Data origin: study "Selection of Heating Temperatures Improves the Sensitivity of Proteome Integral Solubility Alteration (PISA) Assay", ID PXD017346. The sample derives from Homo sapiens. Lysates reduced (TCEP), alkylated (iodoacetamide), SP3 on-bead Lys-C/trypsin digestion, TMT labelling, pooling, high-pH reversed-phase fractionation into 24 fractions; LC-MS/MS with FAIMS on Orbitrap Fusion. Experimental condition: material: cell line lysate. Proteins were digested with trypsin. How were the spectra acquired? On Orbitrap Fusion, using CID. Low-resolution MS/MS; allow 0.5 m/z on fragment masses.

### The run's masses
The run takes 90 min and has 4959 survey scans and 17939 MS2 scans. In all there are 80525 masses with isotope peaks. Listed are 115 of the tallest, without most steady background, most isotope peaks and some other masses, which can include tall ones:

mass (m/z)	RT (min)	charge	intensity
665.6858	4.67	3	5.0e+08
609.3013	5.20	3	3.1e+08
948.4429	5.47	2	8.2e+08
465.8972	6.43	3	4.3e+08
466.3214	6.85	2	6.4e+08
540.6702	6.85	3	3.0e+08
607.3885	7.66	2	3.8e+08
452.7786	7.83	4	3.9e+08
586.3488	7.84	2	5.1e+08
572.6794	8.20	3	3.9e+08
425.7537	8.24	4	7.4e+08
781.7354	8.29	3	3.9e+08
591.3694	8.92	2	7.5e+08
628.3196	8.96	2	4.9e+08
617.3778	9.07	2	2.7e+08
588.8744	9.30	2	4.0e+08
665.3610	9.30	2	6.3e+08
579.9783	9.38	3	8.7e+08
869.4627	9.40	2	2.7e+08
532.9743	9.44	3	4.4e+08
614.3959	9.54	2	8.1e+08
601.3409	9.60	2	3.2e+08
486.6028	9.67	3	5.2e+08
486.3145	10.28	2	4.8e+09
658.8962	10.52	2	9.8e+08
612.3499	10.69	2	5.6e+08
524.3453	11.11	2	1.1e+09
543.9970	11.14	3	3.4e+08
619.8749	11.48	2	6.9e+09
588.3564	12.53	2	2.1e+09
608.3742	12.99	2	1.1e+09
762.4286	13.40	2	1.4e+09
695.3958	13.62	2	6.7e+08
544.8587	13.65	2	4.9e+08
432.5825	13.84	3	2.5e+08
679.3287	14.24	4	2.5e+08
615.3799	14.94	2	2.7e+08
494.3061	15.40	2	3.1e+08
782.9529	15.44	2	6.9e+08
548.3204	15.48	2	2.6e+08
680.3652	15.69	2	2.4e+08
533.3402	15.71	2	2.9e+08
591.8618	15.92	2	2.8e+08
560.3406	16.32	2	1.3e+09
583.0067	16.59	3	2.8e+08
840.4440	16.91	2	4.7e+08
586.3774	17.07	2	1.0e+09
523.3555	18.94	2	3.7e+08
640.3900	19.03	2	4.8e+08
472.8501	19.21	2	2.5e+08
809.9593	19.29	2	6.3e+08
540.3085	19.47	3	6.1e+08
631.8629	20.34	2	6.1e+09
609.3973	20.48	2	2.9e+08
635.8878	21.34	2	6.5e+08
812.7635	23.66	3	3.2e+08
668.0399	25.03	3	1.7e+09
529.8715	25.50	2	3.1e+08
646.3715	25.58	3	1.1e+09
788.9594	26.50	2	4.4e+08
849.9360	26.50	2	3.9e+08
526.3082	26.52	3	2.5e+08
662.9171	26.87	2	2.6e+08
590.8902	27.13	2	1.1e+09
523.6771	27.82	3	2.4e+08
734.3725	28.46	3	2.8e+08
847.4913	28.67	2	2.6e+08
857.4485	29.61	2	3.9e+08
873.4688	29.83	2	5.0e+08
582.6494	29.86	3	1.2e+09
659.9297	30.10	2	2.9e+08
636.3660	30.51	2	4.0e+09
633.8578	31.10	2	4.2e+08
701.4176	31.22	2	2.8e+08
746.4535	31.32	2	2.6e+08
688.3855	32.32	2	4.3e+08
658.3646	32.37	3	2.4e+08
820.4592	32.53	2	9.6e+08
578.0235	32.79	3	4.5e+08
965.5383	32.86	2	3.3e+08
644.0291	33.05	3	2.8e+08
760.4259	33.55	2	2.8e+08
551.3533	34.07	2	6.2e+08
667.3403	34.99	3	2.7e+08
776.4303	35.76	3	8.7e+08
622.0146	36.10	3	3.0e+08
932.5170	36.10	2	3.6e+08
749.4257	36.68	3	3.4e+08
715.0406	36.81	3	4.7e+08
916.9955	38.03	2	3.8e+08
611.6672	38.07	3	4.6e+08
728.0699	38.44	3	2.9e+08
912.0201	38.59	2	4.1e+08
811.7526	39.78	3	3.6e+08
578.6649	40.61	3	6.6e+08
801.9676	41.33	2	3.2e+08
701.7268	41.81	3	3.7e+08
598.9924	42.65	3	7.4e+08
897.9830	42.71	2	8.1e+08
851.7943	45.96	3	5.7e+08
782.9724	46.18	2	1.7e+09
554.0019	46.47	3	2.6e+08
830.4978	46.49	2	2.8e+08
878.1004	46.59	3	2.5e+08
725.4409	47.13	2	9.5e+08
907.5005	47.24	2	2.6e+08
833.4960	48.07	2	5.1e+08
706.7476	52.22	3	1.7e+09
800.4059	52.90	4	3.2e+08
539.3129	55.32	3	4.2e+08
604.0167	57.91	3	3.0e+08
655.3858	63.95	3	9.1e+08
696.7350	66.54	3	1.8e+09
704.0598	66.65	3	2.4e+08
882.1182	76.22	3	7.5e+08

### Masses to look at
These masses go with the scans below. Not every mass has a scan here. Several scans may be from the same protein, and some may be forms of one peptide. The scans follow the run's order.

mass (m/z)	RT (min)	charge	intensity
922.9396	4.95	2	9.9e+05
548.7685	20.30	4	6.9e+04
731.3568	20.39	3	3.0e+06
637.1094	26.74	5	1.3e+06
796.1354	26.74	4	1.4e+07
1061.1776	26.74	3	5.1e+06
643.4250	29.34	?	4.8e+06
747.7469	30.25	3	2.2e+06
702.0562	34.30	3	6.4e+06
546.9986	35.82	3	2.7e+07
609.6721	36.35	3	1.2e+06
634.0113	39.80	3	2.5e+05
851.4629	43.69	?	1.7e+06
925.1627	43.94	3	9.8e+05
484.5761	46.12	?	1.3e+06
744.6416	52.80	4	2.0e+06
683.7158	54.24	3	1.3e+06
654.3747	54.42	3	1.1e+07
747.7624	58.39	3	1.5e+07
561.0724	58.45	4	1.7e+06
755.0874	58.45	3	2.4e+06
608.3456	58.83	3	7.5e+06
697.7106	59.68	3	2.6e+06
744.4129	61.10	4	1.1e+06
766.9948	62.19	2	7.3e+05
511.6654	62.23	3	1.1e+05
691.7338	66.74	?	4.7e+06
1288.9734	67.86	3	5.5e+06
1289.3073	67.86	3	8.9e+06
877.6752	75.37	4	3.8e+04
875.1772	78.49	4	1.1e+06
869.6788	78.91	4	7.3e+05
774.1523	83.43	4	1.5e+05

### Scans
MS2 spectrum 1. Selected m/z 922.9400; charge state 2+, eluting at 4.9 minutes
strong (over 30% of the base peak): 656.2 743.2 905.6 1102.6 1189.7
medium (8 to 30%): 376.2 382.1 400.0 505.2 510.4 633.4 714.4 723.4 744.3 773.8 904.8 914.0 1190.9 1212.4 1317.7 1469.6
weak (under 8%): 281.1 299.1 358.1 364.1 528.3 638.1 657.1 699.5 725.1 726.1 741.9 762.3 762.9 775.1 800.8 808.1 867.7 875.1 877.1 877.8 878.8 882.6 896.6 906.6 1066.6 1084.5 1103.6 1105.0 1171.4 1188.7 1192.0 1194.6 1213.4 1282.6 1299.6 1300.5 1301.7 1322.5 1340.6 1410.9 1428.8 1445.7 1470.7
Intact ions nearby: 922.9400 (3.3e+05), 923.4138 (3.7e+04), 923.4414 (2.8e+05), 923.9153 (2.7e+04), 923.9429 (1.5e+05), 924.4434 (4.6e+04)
Best match: unknown

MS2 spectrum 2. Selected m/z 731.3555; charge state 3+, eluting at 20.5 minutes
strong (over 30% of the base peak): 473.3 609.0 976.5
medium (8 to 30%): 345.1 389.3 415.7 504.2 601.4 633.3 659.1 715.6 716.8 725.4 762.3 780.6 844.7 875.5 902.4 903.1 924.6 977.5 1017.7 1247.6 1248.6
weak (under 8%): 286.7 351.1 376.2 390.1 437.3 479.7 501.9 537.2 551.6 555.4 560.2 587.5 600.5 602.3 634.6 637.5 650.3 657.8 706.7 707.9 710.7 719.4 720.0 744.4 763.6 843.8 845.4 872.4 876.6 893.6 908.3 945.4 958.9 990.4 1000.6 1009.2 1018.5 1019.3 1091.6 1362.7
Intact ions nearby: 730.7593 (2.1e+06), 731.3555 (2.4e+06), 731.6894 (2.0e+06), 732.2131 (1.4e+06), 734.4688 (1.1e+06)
Best match: (+229.16)-DAREEDGVDTIEEDLTR
Estimated confidence: secure, 99%
Annotated peaks:
  286.7 b3++
  345.1 b1+
  389.3 y3+
  390.1 y3+ M+1
  415.7 b5++
  473.3 b6++
  501.9 b7++
  504.2 y4+
  537.2 y9-H2O++
  555.4 b3-NH3+
  609.0 b9++
  633.3 y5+
  650.3 b10-H2O++
  659.1 b10++
  725.4 p-H2O+++
  744.4 y6-H2O+
  762.3 y6+
  780.6 b12++
  844.7 b13++
  875.5 y7+
  876.6 y7+ M+1
  902.4 b14++
  924.6 y16++
  945.4 b6+
  958.9 b15++
  976.5 y8+
  977.5 y8+ M+1
  1091.6 y9+
  1247.6 y11+
  1248.6 y11+ M+1
  1362.7 y12+

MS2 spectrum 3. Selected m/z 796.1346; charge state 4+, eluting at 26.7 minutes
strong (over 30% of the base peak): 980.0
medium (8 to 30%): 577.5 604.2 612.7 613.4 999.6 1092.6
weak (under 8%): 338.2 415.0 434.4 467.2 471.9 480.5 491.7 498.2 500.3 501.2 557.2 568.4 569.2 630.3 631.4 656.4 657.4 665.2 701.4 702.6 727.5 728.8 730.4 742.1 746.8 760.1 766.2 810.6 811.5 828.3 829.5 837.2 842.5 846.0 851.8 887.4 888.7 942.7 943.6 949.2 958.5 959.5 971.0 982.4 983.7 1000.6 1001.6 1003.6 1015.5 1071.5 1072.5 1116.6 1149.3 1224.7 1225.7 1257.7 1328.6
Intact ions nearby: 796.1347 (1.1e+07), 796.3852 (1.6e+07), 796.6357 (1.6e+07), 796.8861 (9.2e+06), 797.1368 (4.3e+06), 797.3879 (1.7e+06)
Best match: (+229.16)-QAQVATGGGPGAPPGSQPDYSAAWAEYYR
Estimated confidence: secure, 99%
Annotated peaks:
  501.2 y3+
  557.2 b3+
  577.5 b11++
  630.3 y4+
  631.4 y4+ M+1
  656.4 b4+
  657.4 b4+ M+1
  701.4 y5+
  702.6 y5+ M+1
  727.5 b5+
  828.3 b6+
  829.5 b6+ M+1
  887.4 y6+
  942.7 b8+
  943.6 b8+ M+1
  958.5 y7+
  959.5 y7+ M+1
  999.6 b9+
  1000.6 b9+ M+1
  1149.3 y22++
  1224.7 b12+
  1225.7 b12+ M+1

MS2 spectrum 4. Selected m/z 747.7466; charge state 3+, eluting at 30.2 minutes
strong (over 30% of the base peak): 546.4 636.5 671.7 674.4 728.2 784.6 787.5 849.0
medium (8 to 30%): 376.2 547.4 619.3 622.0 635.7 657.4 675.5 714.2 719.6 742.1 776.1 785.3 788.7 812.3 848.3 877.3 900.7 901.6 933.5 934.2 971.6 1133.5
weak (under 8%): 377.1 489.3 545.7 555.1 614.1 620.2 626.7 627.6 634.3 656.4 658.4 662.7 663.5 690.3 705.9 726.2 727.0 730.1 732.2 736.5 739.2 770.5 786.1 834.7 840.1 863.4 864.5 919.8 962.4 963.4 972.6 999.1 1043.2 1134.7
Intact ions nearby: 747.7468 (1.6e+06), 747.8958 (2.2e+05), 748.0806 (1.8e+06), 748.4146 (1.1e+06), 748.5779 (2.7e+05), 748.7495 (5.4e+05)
Best match: (+229.16)-NC(+57.02)DLMVGNHALIQGLK(+229.16)
Estimated confidence: secure, 99%
Annotated peaks:
  376.2 y1+
  377.1 y1+ M+1
  489.3 y2+
  546.4 y3+
  547.4 y3+ M+1
  619.3 b3+
  620.2 b3+ M+1
  635.7 b9++
  656.4 y4-H2O+
  657.4 y4-NH3+
  658.4 y4-NH3+ M+1
  671.7 b10++
  674.4 y4+
  675.5 y4+ M+1
  728.2 b11++
  742.1 p-H2O+++
  770.5 y5-NH3+
  784.6 b12++
  787.5 y5+
  788.7 y5+ M+1
  812.3 y13++
  848.3 b13++
  863.4 b5+
  864.5 b5+ M+1
  877.3 b14++
  900.7 y6+
  901.6 y6+ M+1
  933.5 b15++
  962.4 b6+
  971.6 y7+
  972.6 y7+ M+1
  1133.5 b8+
  1134.7 b8+ M+1

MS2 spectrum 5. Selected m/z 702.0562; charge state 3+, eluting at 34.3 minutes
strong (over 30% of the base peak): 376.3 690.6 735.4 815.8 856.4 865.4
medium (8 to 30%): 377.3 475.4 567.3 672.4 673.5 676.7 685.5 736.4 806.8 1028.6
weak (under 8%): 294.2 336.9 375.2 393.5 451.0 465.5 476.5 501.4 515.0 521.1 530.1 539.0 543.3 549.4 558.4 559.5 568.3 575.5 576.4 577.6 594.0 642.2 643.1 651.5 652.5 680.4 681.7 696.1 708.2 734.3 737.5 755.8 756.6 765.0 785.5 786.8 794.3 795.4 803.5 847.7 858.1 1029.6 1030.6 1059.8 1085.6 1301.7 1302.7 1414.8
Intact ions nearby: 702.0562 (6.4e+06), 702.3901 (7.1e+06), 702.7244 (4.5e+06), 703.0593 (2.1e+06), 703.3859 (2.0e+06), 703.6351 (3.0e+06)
Best match: (+229.16)-LC(+57.02)TMPPVGTDLNTVK(+229.16)
Estimated confidence: secure, 99%
Annotated peaks:
  376.3 y1+
  377.3 y1+ M+1
  475.4 y2+
  476.5 y2+ M+1
  501.4 y7-H2O++
  515.0 b7++
  543.3 b8++
  558.4 y3-H2O+
  576.4 y3+
  577.6 y3+ M+1
  594.0 b9++
  651.5 b10++
  672.4 y4-H2O+
  676.7 y11-H2O++
  685.5 y11++
  690.6 y4+
  696.1 p-H2O+++
  735.4 b4+
  736.4 b4+ M+1
  765.0 b12++
  785.5 y5-H2O+
  806.8 b13-H2O++
  815.8 b13++
  865.4 b14++
  1028.6 b7+
  1029.6 b7+ M+1
  1085.6 b8+
  1301.7 b10+
  1302.7 b10+ M+1
  1414.8 b11+

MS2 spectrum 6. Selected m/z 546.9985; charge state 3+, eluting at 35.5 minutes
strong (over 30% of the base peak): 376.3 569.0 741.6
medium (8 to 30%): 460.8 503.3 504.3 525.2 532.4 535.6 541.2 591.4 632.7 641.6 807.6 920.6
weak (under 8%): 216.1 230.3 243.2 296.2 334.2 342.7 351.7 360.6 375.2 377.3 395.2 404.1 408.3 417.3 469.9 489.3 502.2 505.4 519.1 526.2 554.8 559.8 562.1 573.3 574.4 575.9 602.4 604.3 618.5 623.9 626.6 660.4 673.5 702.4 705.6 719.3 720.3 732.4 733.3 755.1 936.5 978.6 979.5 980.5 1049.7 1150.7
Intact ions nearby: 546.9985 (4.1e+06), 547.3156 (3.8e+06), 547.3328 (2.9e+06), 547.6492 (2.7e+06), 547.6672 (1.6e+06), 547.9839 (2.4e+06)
Best match: no peptide assigned

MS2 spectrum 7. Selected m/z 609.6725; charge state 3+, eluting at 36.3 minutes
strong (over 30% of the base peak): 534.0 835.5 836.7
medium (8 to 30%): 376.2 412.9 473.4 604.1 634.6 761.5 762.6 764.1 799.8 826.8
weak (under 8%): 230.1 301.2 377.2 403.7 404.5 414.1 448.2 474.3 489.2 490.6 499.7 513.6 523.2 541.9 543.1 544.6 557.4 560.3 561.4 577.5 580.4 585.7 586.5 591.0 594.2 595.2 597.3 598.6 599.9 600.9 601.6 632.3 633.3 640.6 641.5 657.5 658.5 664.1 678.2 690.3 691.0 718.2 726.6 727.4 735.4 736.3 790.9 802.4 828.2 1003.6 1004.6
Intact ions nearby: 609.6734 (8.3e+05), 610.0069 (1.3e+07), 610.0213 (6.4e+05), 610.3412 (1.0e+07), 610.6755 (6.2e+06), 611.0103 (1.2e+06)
Best match: (+229.16)-AFLAELEQNSPK(+229.16) and a sodium ion in place of a proton (+21.982 Da), position not fixed by the fragments
Estimated confidence: probable, 90%
Annotated peaks:
  301.2 b1+
  376.2 y1+
  377.2 y1+ M+1
  448.2 b2+
  473.4 y2+
  474.3 y2+ M+1
  534.0 y7++
  560.3 y3+
  561.4 b3+
  604.1 p-H2O+++
  634.6 b9++
  761.5 b5+
  762.6 b5+ M+1
  764.1 y11++

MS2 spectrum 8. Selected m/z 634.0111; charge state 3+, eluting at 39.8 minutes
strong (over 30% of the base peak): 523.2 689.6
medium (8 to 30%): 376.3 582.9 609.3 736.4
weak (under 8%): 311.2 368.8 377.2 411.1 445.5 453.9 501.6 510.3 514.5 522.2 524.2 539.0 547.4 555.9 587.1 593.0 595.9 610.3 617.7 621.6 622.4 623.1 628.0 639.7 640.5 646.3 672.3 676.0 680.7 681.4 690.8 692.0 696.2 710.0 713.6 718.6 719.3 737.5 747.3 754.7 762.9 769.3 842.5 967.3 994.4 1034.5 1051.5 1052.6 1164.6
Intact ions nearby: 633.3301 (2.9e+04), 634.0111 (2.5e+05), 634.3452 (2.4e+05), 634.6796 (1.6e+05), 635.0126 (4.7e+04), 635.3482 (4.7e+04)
Best match: C(+57.02)SYVVTNGLGINVFK(+229.16)
Estimated confidence: secure, 99%
Annotated peaks:
  368.8 y4++
  376.3 y1+
  377.2 y1+ M+1
  523.2 y2+
  524.2 y2+ M+1
  582.9 b11++
  609.3 b5+
  610.3 b5+ M+1
  622.4 y3+
  646.3 y10++
  689.6 b13++
  719.3 y4-NH3+
  736.4 y4+
  737.5 y4+ M+1
  762.9 b14++
  994.4 b9+
  1051.5 b10+
  1052.6 b10+ M+1
  1164.6 b11+

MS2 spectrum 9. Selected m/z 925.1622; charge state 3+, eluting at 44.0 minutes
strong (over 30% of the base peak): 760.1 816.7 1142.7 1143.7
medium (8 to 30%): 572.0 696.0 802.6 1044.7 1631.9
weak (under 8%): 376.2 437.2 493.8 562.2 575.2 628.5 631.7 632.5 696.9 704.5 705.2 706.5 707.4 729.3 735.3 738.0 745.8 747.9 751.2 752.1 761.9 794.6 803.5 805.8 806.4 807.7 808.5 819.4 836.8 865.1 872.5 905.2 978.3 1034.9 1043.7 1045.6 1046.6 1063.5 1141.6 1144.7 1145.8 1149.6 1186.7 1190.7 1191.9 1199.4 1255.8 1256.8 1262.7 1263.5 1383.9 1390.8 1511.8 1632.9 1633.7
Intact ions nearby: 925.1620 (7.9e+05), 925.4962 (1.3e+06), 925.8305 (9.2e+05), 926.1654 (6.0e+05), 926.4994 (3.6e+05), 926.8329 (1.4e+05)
Best match: (+229.16)-TFAADHNYLQQLPPEIGSWK(+229.16)
Estimated confidence: secure, 99%
Annotated peaks:
  572.0 y8++
  628.5 y9++
  696.0 b10++
  706.5 y4+
  760.1 b11++
  802.6 y5-NH3+
  803.5 y5-NH3+ M+1
  816.7 b12++
  819.4 y5+
  865.1 b13++
  978.3 b15++
  1142.7 y8+
  1143.7 y8+ M+1
  1149.6 b8+
  1255.8 y9+
  1256.8 y9+ M+1
  1262.7 b9+
  1263.5 b9+ M+1
  1631.9 b12+
  1632.9 b12+ M+1

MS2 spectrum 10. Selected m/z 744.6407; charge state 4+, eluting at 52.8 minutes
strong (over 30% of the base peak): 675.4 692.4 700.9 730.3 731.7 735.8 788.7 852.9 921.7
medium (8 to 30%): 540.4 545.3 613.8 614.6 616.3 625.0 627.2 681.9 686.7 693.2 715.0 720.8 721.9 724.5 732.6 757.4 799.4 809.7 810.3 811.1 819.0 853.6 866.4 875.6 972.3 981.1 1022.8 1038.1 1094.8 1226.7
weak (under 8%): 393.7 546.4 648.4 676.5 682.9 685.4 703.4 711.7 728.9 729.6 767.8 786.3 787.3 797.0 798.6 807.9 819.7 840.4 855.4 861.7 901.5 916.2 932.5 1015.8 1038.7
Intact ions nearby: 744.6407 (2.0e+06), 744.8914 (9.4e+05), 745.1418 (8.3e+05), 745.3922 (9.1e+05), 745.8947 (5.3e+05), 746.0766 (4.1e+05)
Best match: no confident match

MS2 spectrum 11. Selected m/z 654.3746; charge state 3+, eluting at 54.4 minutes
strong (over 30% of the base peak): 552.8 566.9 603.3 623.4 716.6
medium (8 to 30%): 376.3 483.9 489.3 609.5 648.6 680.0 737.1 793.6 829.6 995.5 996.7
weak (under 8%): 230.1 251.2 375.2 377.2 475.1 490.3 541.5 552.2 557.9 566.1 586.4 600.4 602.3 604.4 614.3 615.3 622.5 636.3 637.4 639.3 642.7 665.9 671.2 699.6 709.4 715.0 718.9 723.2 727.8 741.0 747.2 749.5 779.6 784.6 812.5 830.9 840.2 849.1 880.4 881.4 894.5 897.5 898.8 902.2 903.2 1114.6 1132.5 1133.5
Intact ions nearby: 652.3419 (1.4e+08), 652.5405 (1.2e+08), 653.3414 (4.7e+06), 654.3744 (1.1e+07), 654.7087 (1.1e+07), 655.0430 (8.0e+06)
Best match: (+229.16)-C(+57.02)FVLMDHILNLK(+229.16)
Estimated confidence: secure, 99%
Annotated peaks:
  376.3 y1+
  377.2 y1+ M+1
  483.9 y6++
  489.3 y2+
  490.3 y2+ M+1
  557.9 b7-H2O++
  566.9 b7++
  586.4 y3-NH3+
  603.3 y3+
  604.4 y3+ M+1
  614.3 b8-H2O++
  623.4 b8++
  636.3 b3+
  637.4 b3+ M+1
  648.6 p-H2O+++
  680.0 b9++
  699.6 y4-NH3+
  716.6 y4+
  737.1 b10++
  749.5 b4+
  793.6 b11++
  829.6 y5+
  880.4 b5+
  881.4 b5+ M+1
  995.5 b6+
  996.7 b6+ M+1
  1132.5 b7+
  1133.5 b7+ M+1

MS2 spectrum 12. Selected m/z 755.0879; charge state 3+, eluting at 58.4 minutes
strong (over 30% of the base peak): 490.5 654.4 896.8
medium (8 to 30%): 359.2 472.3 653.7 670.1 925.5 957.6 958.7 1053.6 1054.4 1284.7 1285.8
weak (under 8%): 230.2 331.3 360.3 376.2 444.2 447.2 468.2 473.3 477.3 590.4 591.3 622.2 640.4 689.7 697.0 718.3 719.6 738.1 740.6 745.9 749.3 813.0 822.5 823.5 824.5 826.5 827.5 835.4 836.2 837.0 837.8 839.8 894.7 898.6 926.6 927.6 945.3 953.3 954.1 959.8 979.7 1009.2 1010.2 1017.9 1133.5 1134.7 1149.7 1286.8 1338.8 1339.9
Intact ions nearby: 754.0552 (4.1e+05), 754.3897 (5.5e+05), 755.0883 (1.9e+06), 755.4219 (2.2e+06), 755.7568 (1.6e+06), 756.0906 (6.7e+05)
Best match: unknown

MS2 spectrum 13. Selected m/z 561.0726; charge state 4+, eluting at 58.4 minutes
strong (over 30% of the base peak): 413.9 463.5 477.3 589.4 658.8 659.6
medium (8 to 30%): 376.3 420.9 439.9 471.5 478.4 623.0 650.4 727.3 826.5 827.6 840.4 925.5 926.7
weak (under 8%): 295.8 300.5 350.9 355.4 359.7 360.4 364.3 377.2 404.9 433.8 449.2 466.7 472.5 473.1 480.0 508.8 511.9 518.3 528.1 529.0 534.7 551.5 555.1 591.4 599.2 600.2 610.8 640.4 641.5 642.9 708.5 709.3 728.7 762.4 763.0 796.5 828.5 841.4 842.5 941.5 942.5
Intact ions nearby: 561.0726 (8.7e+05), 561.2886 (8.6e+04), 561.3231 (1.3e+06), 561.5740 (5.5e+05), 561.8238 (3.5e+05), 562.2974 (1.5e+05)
Best match: (+229.16)-EIPAWVPFDPAAQITK(+229.16)
Estimated confidence: secure, 99%
Annotated peaks:
  295.8 y3++
  359.7 y4++
  376.3 y1+
  377.2 y1+ M+1
  413.9 b5++
  463.5 b6++
  477.3 y2+
  478.4 y2+ M+1
  640.4 b4+
  641.5 b4+ M+1
  658.8 y10++
  708.5 y11++
  727.3 b11++
  826.5 b5+ or b13++
  925.5 b6+
  926.7 b6+ M+1

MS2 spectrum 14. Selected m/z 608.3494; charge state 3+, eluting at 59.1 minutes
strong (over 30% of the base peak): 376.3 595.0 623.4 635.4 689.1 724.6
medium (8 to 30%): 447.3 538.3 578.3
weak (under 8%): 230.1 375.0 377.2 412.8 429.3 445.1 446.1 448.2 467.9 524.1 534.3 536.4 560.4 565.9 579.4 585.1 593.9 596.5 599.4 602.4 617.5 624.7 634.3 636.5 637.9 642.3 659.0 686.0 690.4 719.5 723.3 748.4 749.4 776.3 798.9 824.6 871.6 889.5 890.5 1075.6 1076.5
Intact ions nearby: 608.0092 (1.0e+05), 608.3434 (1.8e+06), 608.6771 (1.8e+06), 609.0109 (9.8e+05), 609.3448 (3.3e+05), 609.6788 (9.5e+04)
Best match: (+229.16)-NEFVGLWLGMAK(+229.16)
Estimated confidence: secure, 99%
Annotated peaks:
  375.0 y5++
  376.3 y1+
  377.2 y1+ M+1
  447.3 y2+
  448.2 y2+ M+1
  467.9 y6++
  538.3 b7++
  578.3 y3+
  579.4 y3+ M+1
  595.0 b8++
  623.4 b9++
  635.4 y4+
  636.5 y4+ M+1
  689.1 b10++
  724.6 b11++
  889.5 b6+
  890.5 b6+ M+1
  1075.6 b7+
  1076.5 b7+ M+1

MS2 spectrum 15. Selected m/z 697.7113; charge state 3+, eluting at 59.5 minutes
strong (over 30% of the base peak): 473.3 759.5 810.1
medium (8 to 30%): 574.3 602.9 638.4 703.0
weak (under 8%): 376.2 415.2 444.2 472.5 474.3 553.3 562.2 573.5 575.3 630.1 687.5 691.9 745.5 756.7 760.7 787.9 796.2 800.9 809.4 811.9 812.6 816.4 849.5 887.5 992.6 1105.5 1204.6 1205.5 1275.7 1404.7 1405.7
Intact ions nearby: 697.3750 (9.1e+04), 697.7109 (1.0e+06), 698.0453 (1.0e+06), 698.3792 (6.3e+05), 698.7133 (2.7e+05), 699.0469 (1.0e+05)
Best match: (+229.16)-DQVARTHLTEDTPK(+229.16), carrying a sodium ion in place of a proton (+21.982 Da) at an undetermined site
Estimated confidence: uncertain, 40%
Not ruled out: none of these [uncertain, 60%]
Annotated peaks:
  376.2 y1+
  473.3 y2+
  474.3 y2+ M+1
  574.3 y3+
  575.3 y3+ M+1
  691.9 p-H2O+++
  759.5 b11++
  810.1 y12++ or b12++
  1275.7 y9-NH3+

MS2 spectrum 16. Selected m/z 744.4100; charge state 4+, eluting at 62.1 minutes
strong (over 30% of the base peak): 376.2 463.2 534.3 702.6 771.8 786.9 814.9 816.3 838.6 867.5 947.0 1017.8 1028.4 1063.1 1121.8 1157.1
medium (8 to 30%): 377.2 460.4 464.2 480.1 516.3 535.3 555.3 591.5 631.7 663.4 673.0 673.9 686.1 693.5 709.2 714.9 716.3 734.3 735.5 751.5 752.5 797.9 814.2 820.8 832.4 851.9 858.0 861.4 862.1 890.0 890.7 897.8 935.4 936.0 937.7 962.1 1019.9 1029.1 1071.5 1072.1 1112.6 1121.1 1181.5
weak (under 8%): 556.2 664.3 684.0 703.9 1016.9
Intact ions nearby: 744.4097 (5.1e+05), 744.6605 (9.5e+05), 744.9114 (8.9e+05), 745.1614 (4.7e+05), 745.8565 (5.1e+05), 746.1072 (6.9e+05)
Best match: unidentified

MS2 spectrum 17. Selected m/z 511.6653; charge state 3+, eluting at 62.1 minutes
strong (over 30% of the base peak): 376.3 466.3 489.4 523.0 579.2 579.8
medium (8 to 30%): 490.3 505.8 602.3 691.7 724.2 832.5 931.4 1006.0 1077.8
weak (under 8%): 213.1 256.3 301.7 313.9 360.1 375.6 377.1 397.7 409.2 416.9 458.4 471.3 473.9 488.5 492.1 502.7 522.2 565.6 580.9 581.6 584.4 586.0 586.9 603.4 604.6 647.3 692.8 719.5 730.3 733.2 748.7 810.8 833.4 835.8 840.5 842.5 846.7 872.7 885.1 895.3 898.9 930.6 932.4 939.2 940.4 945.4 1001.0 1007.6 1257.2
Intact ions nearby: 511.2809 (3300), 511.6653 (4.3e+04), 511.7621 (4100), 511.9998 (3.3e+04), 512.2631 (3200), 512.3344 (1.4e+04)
Best match: (+229.16)-DIFGGLVLLK(+229.16)
Estimated confidence: secure, 99%
Annotated peaks:
  301.7 y3++
  376.3 y1+
  377.1 y1+ M+1
  416.9 b6++
  458.4 b2+
  466.3 b7++
  471.3 y2-H2O+
  489.4 y2+
  490.3 y2+ M+1
  505.8 p-H2O+++
  523.0 b8++
  579.8 b9++
  584.4 y3-H2O+
  602.3 y3+
  603.4 y3+ M+1
  719.5 b5+
  832.5 b6+
  833.4 b6+ M+1
  931.4 b7+
  932.4 b7+ M+1

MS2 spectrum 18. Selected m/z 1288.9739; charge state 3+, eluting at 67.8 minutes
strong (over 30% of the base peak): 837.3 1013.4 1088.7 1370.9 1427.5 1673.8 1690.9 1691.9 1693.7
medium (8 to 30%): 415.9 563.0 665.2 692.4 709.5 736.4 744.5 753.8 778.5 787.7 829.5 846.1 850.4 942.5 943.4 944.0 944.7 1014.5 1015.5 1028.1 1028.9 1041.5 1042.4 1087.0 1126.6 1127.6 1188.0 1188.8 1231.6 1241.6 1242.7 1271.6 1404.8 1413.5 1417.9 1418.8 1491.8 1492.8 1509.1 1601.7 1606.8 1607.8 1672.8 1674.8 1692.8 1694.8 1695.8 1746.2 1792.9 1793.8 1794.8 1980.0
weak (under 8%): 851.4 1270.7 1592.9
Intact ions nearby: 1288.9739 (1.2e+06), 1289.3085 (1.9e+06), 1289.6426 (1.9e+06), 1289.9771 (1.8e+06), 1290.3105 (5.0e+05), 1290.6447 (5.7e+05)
Best match: (+229.16)-DAFEHIVTQFSSVPVSVVSDSYDIYNAC(+57.02)EK(+229.16)
Estimated confidence: secure, 99%
Annotated peaks:
  692.4 b4+
  709.5 b10++
  736.4 y4+
  829.5 b5+
  846.1 b13++
  850.4 y5+
  851.4 y5+ M+1
  942.5 b6+
  943.4 b6+ M+1
  944.0 b15++
  1013.4 y6+
  1014.5 y6+ M+1
  1028.1 b17-H2O++
  1041.5 b7+
  1042.4 b7+ M+1
  1087.0 b18++
  1126.6 y7+
  1127.6 y7+ M+1
  1188.0 b20++
  1231.6 b21++
  1241.6 y8+
  1242.7 y8+ M+1
  1270.7 b9+
  1404.8 y9+
  1417.9 b24-H2O++ or b10+
  1491.8 y10+
  1492.8 y10+ M+1
  1606.8 y11+
  1672.8 b13-H2O+
  1673.8 b13-NH3+
  1674.8 b13-NH3+ M+1
  1690.9 b13+
  1691.9 b13+ M+1
  1693.7 y12+
  1694.8 y12+ M+1
  1792.9 y13+

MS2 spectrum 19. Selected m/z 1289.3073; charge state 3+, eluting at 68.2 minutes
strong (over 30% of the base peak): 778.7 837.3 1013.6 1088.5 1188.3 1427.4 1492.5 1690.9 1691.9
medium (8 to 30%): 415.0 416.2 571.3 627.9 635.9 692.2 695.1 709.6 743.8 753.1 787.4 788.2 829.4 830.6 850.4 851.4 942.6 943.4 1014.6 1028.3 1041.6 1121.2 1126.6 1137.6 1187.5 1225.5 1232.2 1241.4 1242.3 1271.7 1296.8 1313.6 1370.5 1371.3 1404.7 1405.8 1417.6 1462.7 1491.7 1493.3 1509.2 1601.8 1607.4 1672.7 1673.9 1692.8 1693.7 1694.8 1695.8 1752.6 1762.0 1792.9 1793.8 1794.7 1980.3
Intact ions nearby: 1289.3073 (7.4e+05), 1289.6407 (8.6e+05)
Best match: (+229.16)-DAFEHIVTQFSSVPVSVVSDSYDIYNAC(+57.02)EK(+229.16) selected as M+1
Estimated confidence: outside chance, 35%
Not ruled out: none of these [favoured, 65%]
Annotated peaks:
  635.9 b9++
  692.2 b4+
  709.6 b10++
  753.1 b11++
  829.4 b5+
  850.4 y5+
  851.4 y5+ M+1
  942.6 b6+
  943.4 b6+ M+1
  1013.6 y6+
  1014.6 y6+ M+1
  1028.3 b17-H2O++
  1041.6 b7+
  1121.2 b19-H2O++
  1126.6 y7+
  1137.6 y18++
  1187.5 b20++
  1241.4 y8+
  1242.3 y8+ M+1
  1370.5 b23++
  1404.7 y9+
  1405.8 y9+ M+1
  1417.6 b10+ or b24-H2O++
  1491.7 y10+
  1690.9 b13+
  1691.9 b13+ M+1
  1693.7 y12+
  1694.8 y12+ M+1
  1792.9 y13+

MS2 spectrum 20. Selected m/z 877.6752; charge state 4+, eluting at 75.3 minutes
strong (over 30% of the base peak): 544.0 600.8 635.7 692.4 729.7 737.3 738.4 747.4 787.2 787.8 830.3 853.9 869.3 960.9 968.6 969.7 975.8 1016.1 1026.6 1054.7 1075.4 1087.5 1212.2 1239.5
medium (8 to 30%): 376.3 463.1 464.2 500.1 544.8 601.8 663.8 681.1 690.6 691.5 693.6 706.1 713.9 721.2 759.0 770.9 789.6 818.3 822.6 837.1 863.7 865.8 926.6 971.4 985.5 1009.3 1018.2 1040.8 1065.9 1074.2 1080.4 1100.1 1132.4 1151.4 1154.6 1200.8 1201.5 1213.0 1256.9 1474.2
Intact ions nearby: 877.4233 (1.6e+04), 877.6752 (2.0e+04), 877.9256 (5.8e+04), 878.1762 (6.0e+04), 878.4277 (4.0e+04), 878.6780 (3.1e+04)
Best match: (+229.16)-LW(+31.99)ESPNVLC(+57.02)LVYDVTNEESFNNC(+57.02)SK(+229.16)
Estimated confidence: outside chance, 35%
Not ruled out: none of these [favoured, 65%]
Annotated peaks:
  376.3 y1+
  463.1 y2+
  681.1 b9++
  737.3 y4+
  738.4 y4+ M+1
  968.6 y14++
  971.4 b6-NH3+
  975.8 b14++
  1018.2 y15++
  1087.5 b7+
  1154.6 y17++
  1200.8 b8+
  1212.2 b18++
  1474.2 y23++

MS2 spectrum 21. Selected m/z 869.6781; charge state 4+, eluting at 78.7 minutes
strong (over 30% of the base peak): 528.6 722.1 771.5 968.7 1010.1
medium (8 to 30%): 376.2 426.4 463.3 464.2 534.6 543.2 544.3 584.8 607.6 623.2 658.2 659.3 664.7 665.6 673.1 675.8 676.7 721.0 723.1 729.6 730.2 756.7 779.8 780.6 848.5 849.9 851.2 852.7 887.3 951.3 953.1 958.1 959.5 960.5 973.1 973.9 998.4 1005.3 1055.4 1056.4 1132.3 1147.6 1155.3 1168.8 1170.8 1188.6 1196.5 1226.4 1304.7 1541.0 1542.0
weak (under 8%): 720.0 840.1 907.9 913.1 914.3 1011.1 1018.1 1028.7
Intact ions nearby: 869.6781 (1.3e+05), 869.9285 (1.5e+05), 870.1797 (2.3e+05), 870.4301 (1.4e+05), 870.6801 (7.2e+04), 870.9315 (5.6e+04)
Best match: (+229.16)-LWESPNVLC(+57.02)LVYDVTNEESFNNC(+57.02)SK(+229.16)
Estimated confidence: secure, 99%
Annotated peaks:
  376.2 y1+
  426.4 y5++
  463.3 y2+
  528.6 b7++
  543.2 y7++
  623.2 y3+
  658.2 b3+
  659.3 b3+ M+1
  729.6 y10++
  779.8 y11++
  851.2 y5+
  852.7 b12++
  887.3 y13++
  959.5 b14++ or y14-H2O++
  968.7 y14++
  998.4 y6+
  1010.1 b15++
  1018.1 y15++
  1055.4 b7+
  1168.8 b8+
  1196.5 y8-H2O+ or b18++
  1541.0 b11+

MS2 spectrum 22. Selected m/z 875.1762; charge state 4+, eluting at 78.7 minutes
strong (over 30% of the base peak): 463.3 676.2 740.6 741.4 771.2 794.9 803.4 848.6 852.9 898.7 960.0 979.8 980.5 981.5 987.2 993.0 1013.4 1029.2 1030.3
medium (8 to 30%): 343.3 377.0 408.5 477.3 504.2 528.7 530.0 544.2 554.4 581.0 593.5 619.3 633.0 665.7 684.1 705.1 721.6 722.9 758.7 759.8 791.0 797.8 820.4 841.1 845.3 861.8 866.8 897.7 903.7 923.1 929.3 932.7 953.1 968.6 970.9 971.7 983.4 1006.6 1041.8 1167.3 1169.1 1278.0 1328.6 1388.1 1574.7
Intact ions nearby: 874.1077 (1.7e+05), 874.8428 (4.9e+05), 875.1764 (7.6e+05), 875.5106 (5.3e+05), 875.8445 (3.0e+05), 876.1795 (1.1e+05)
Best match: no peptide assigned

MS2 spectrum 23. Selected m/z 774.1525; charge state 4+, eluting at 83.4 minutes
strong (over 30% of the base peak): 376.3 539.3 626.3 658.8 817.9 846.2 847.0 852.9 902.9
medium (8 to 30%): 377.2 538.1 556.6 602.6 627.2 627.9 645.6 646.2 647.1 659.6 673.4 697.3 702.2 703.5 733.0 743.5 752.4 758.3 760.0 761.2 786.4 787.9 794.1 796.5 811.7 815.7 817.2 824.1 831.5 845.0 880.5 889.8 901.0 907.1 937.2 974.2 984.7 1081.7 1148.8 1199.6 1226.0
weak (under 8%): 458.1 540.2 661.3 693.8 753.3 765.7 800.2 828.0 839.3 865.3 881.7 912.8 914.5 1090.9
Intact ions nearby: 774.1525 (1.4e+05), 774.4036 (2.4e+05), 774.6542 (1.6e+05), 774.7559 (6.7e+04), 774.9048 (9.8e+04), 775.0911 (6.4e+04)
Best match: (+229.16)-LTDNIQC(+57.02)EIFQVLYEEATASYK(+229.16)
Estimated confidence: secure, 99%
Annotated peaks:
  376.3 y1+
  377.2 y1+ M+1
  539.3 y2+
  540.2 y2+ M+1
  626.3 y3+
  627.2 y3+ M+1
  658.8 b9++
  673.4 b4+
  697.3 y4+
  786.4 b5+
  796.5 b11++
  846.2 b12++
  889.8 y13++
  902.9 b13++
  914.5 b6+
  1090.9 y16++
  1148.8 b17++
  1199.6 b18++

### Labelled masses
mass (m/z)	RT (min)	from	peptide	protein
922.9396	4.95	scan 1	no label	-
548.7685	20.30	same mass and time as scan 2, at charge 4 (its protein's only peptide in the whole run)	(+229.16)-DAREEDGVDTIEEDLTR	ERICH1 (rests on one peptide)
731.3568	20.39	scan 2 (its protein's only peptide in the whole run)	(+229.16)-DAREEDGVDTIEEDLTR	ERICH1 (rests on one peptide)
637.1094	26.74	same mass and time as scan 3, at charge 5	(+229.16)-QAQVATGGGPGAPPGSQPDYSAAWAEYYR	KHSRP
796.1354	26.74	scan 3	(+229.16)-QAQVATGGGPGAPPGSQPDYSAAWAEYYR	KHSRP
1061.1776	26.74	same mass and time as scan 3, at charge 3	(+229.16)-QAQVATGGGPGAPPGSQPDYSAAWAEYYR	KHSRP
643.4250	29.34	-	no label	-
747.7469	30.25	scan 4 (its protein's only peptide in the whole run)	(+229.16)-NC(+57.02)DLMVGNHALIQGLK(+229.16)	UGT8 (rests on one peptide)
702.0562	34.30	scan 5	(+229.16)-LC(+57.02)TMPPVGTDLNTVK(+229.16)	MACF1
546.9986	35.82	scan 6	no label	-
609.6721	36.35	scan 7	(+229.16)-AFLAELEQNSPK(+229.16) + a sodium ion in place of a proton (+21.982 Da) (site open)	MACF1
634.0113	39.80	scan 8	C(+57.02)SYVVTNGLGINVFK(+229.16)	NAMPT
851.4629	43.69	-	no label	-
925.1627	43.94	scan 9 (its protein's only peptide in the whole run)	(+229.16)-TFAADHNYLQQLPPEIGSWK(+229.16)	ERBIN (rests on one peptide)
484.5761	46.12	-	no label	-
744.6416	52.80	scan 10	no label	-
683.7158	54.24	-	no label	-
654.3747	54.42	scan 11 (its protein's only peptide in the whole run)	(+229.16)-C(+57.02)FVLMDHILNLK(+229.16)	CHUK (rests on one peptide)
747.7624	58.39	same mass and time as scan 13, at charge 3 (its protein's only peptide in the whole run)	(+229.16)-EIPAWVPFDPAAQITK(+229.16)	AZGP1 (rests on one peptide)
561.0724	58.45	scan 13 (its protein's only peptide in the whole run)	(+229.16)-EIPAWVPFDPAAQITK(+229.16)	AZGP1 (rests on one peptide)
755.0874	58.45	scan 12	no label	-
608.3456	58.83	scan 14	(+229.16)-NEFVGLWLGMAK(+229.16)	SLC27A4
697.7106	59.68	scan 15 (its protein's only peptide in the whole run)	(+229.16)-DQVARTHLTEDTPK(+229.16) and a sodium ion in place of a proton (+21.982 Da), position not fixed by the fragments (only a guess)	NSDHL, if the peptide is right (rests on one peptide)
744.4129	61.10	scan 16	no label	-
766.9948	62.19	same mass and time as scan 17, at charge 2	(+229.16)-DIFGGLVLLK(+229.16)	SLC27A4
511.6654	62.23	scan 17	(+229.16)-DIFGGLVLLK(+229.16)	SLC27A4
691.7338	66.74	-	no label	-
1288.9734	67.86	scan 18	(+229.16)-DAFEHIVTQFSSVPVSVVSDSYDIYNAC(+57.02)EK(+229.16)	NAMPT
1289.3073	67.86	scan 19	(+229.16)-DAFEHIVTQFSSVPVSVVSDSYDIYNAC(+57.02)EK(+229.16) selected as M+1 (only a guess)	NAMPT, if the peptide is right
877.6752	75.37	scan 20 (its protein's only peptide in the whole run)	(+229.16)-LW(+31.99)ESPNVLC(+57.02)LVYDVTNEESFNNC(+57.02)SK(+229.16) (only a guess)	IFT27, if the peptide is right (rests on one peptide)
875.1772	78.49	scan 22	no label	-
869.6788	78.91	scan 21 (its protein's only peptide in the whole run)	(+229.16)-LWESPNVLC(+57.02)LVYDVTNEESFNNC(+57.02)SK(+229.16)	IFT27 (rests on one peptide)
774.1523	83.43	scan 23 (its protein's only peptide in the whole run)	(+229.16)-LTDNIQC(+57.02)EIFQVLYEEATASYK(+229.16)	AK6 (rests on one peptide)

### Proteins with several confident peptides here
- Scans 5 and 7: 2 peptides of Microtubule-actin cross-linking factor 1, isoforms 1/2/3/4/5 (MACF1, Q9UPN3). These scans cover residues 4512-4523 and 6136-6150 of its 7388 residues.
- Scans 8 and 18: 2 peptides of Nicotinamide phosphoribosyltransferase (NAMPT, P43490). These scans cover residues 260-289 and 401-415 of its 491 residues. Scan 19 may belong here too.
- Scans 14 and 17: 2 peptides of Long-chain fatty acid transport protein 4 (SLC27A4, Q6P1M0). These scans cover residues 52-61 and 137-148 of its 643 residues.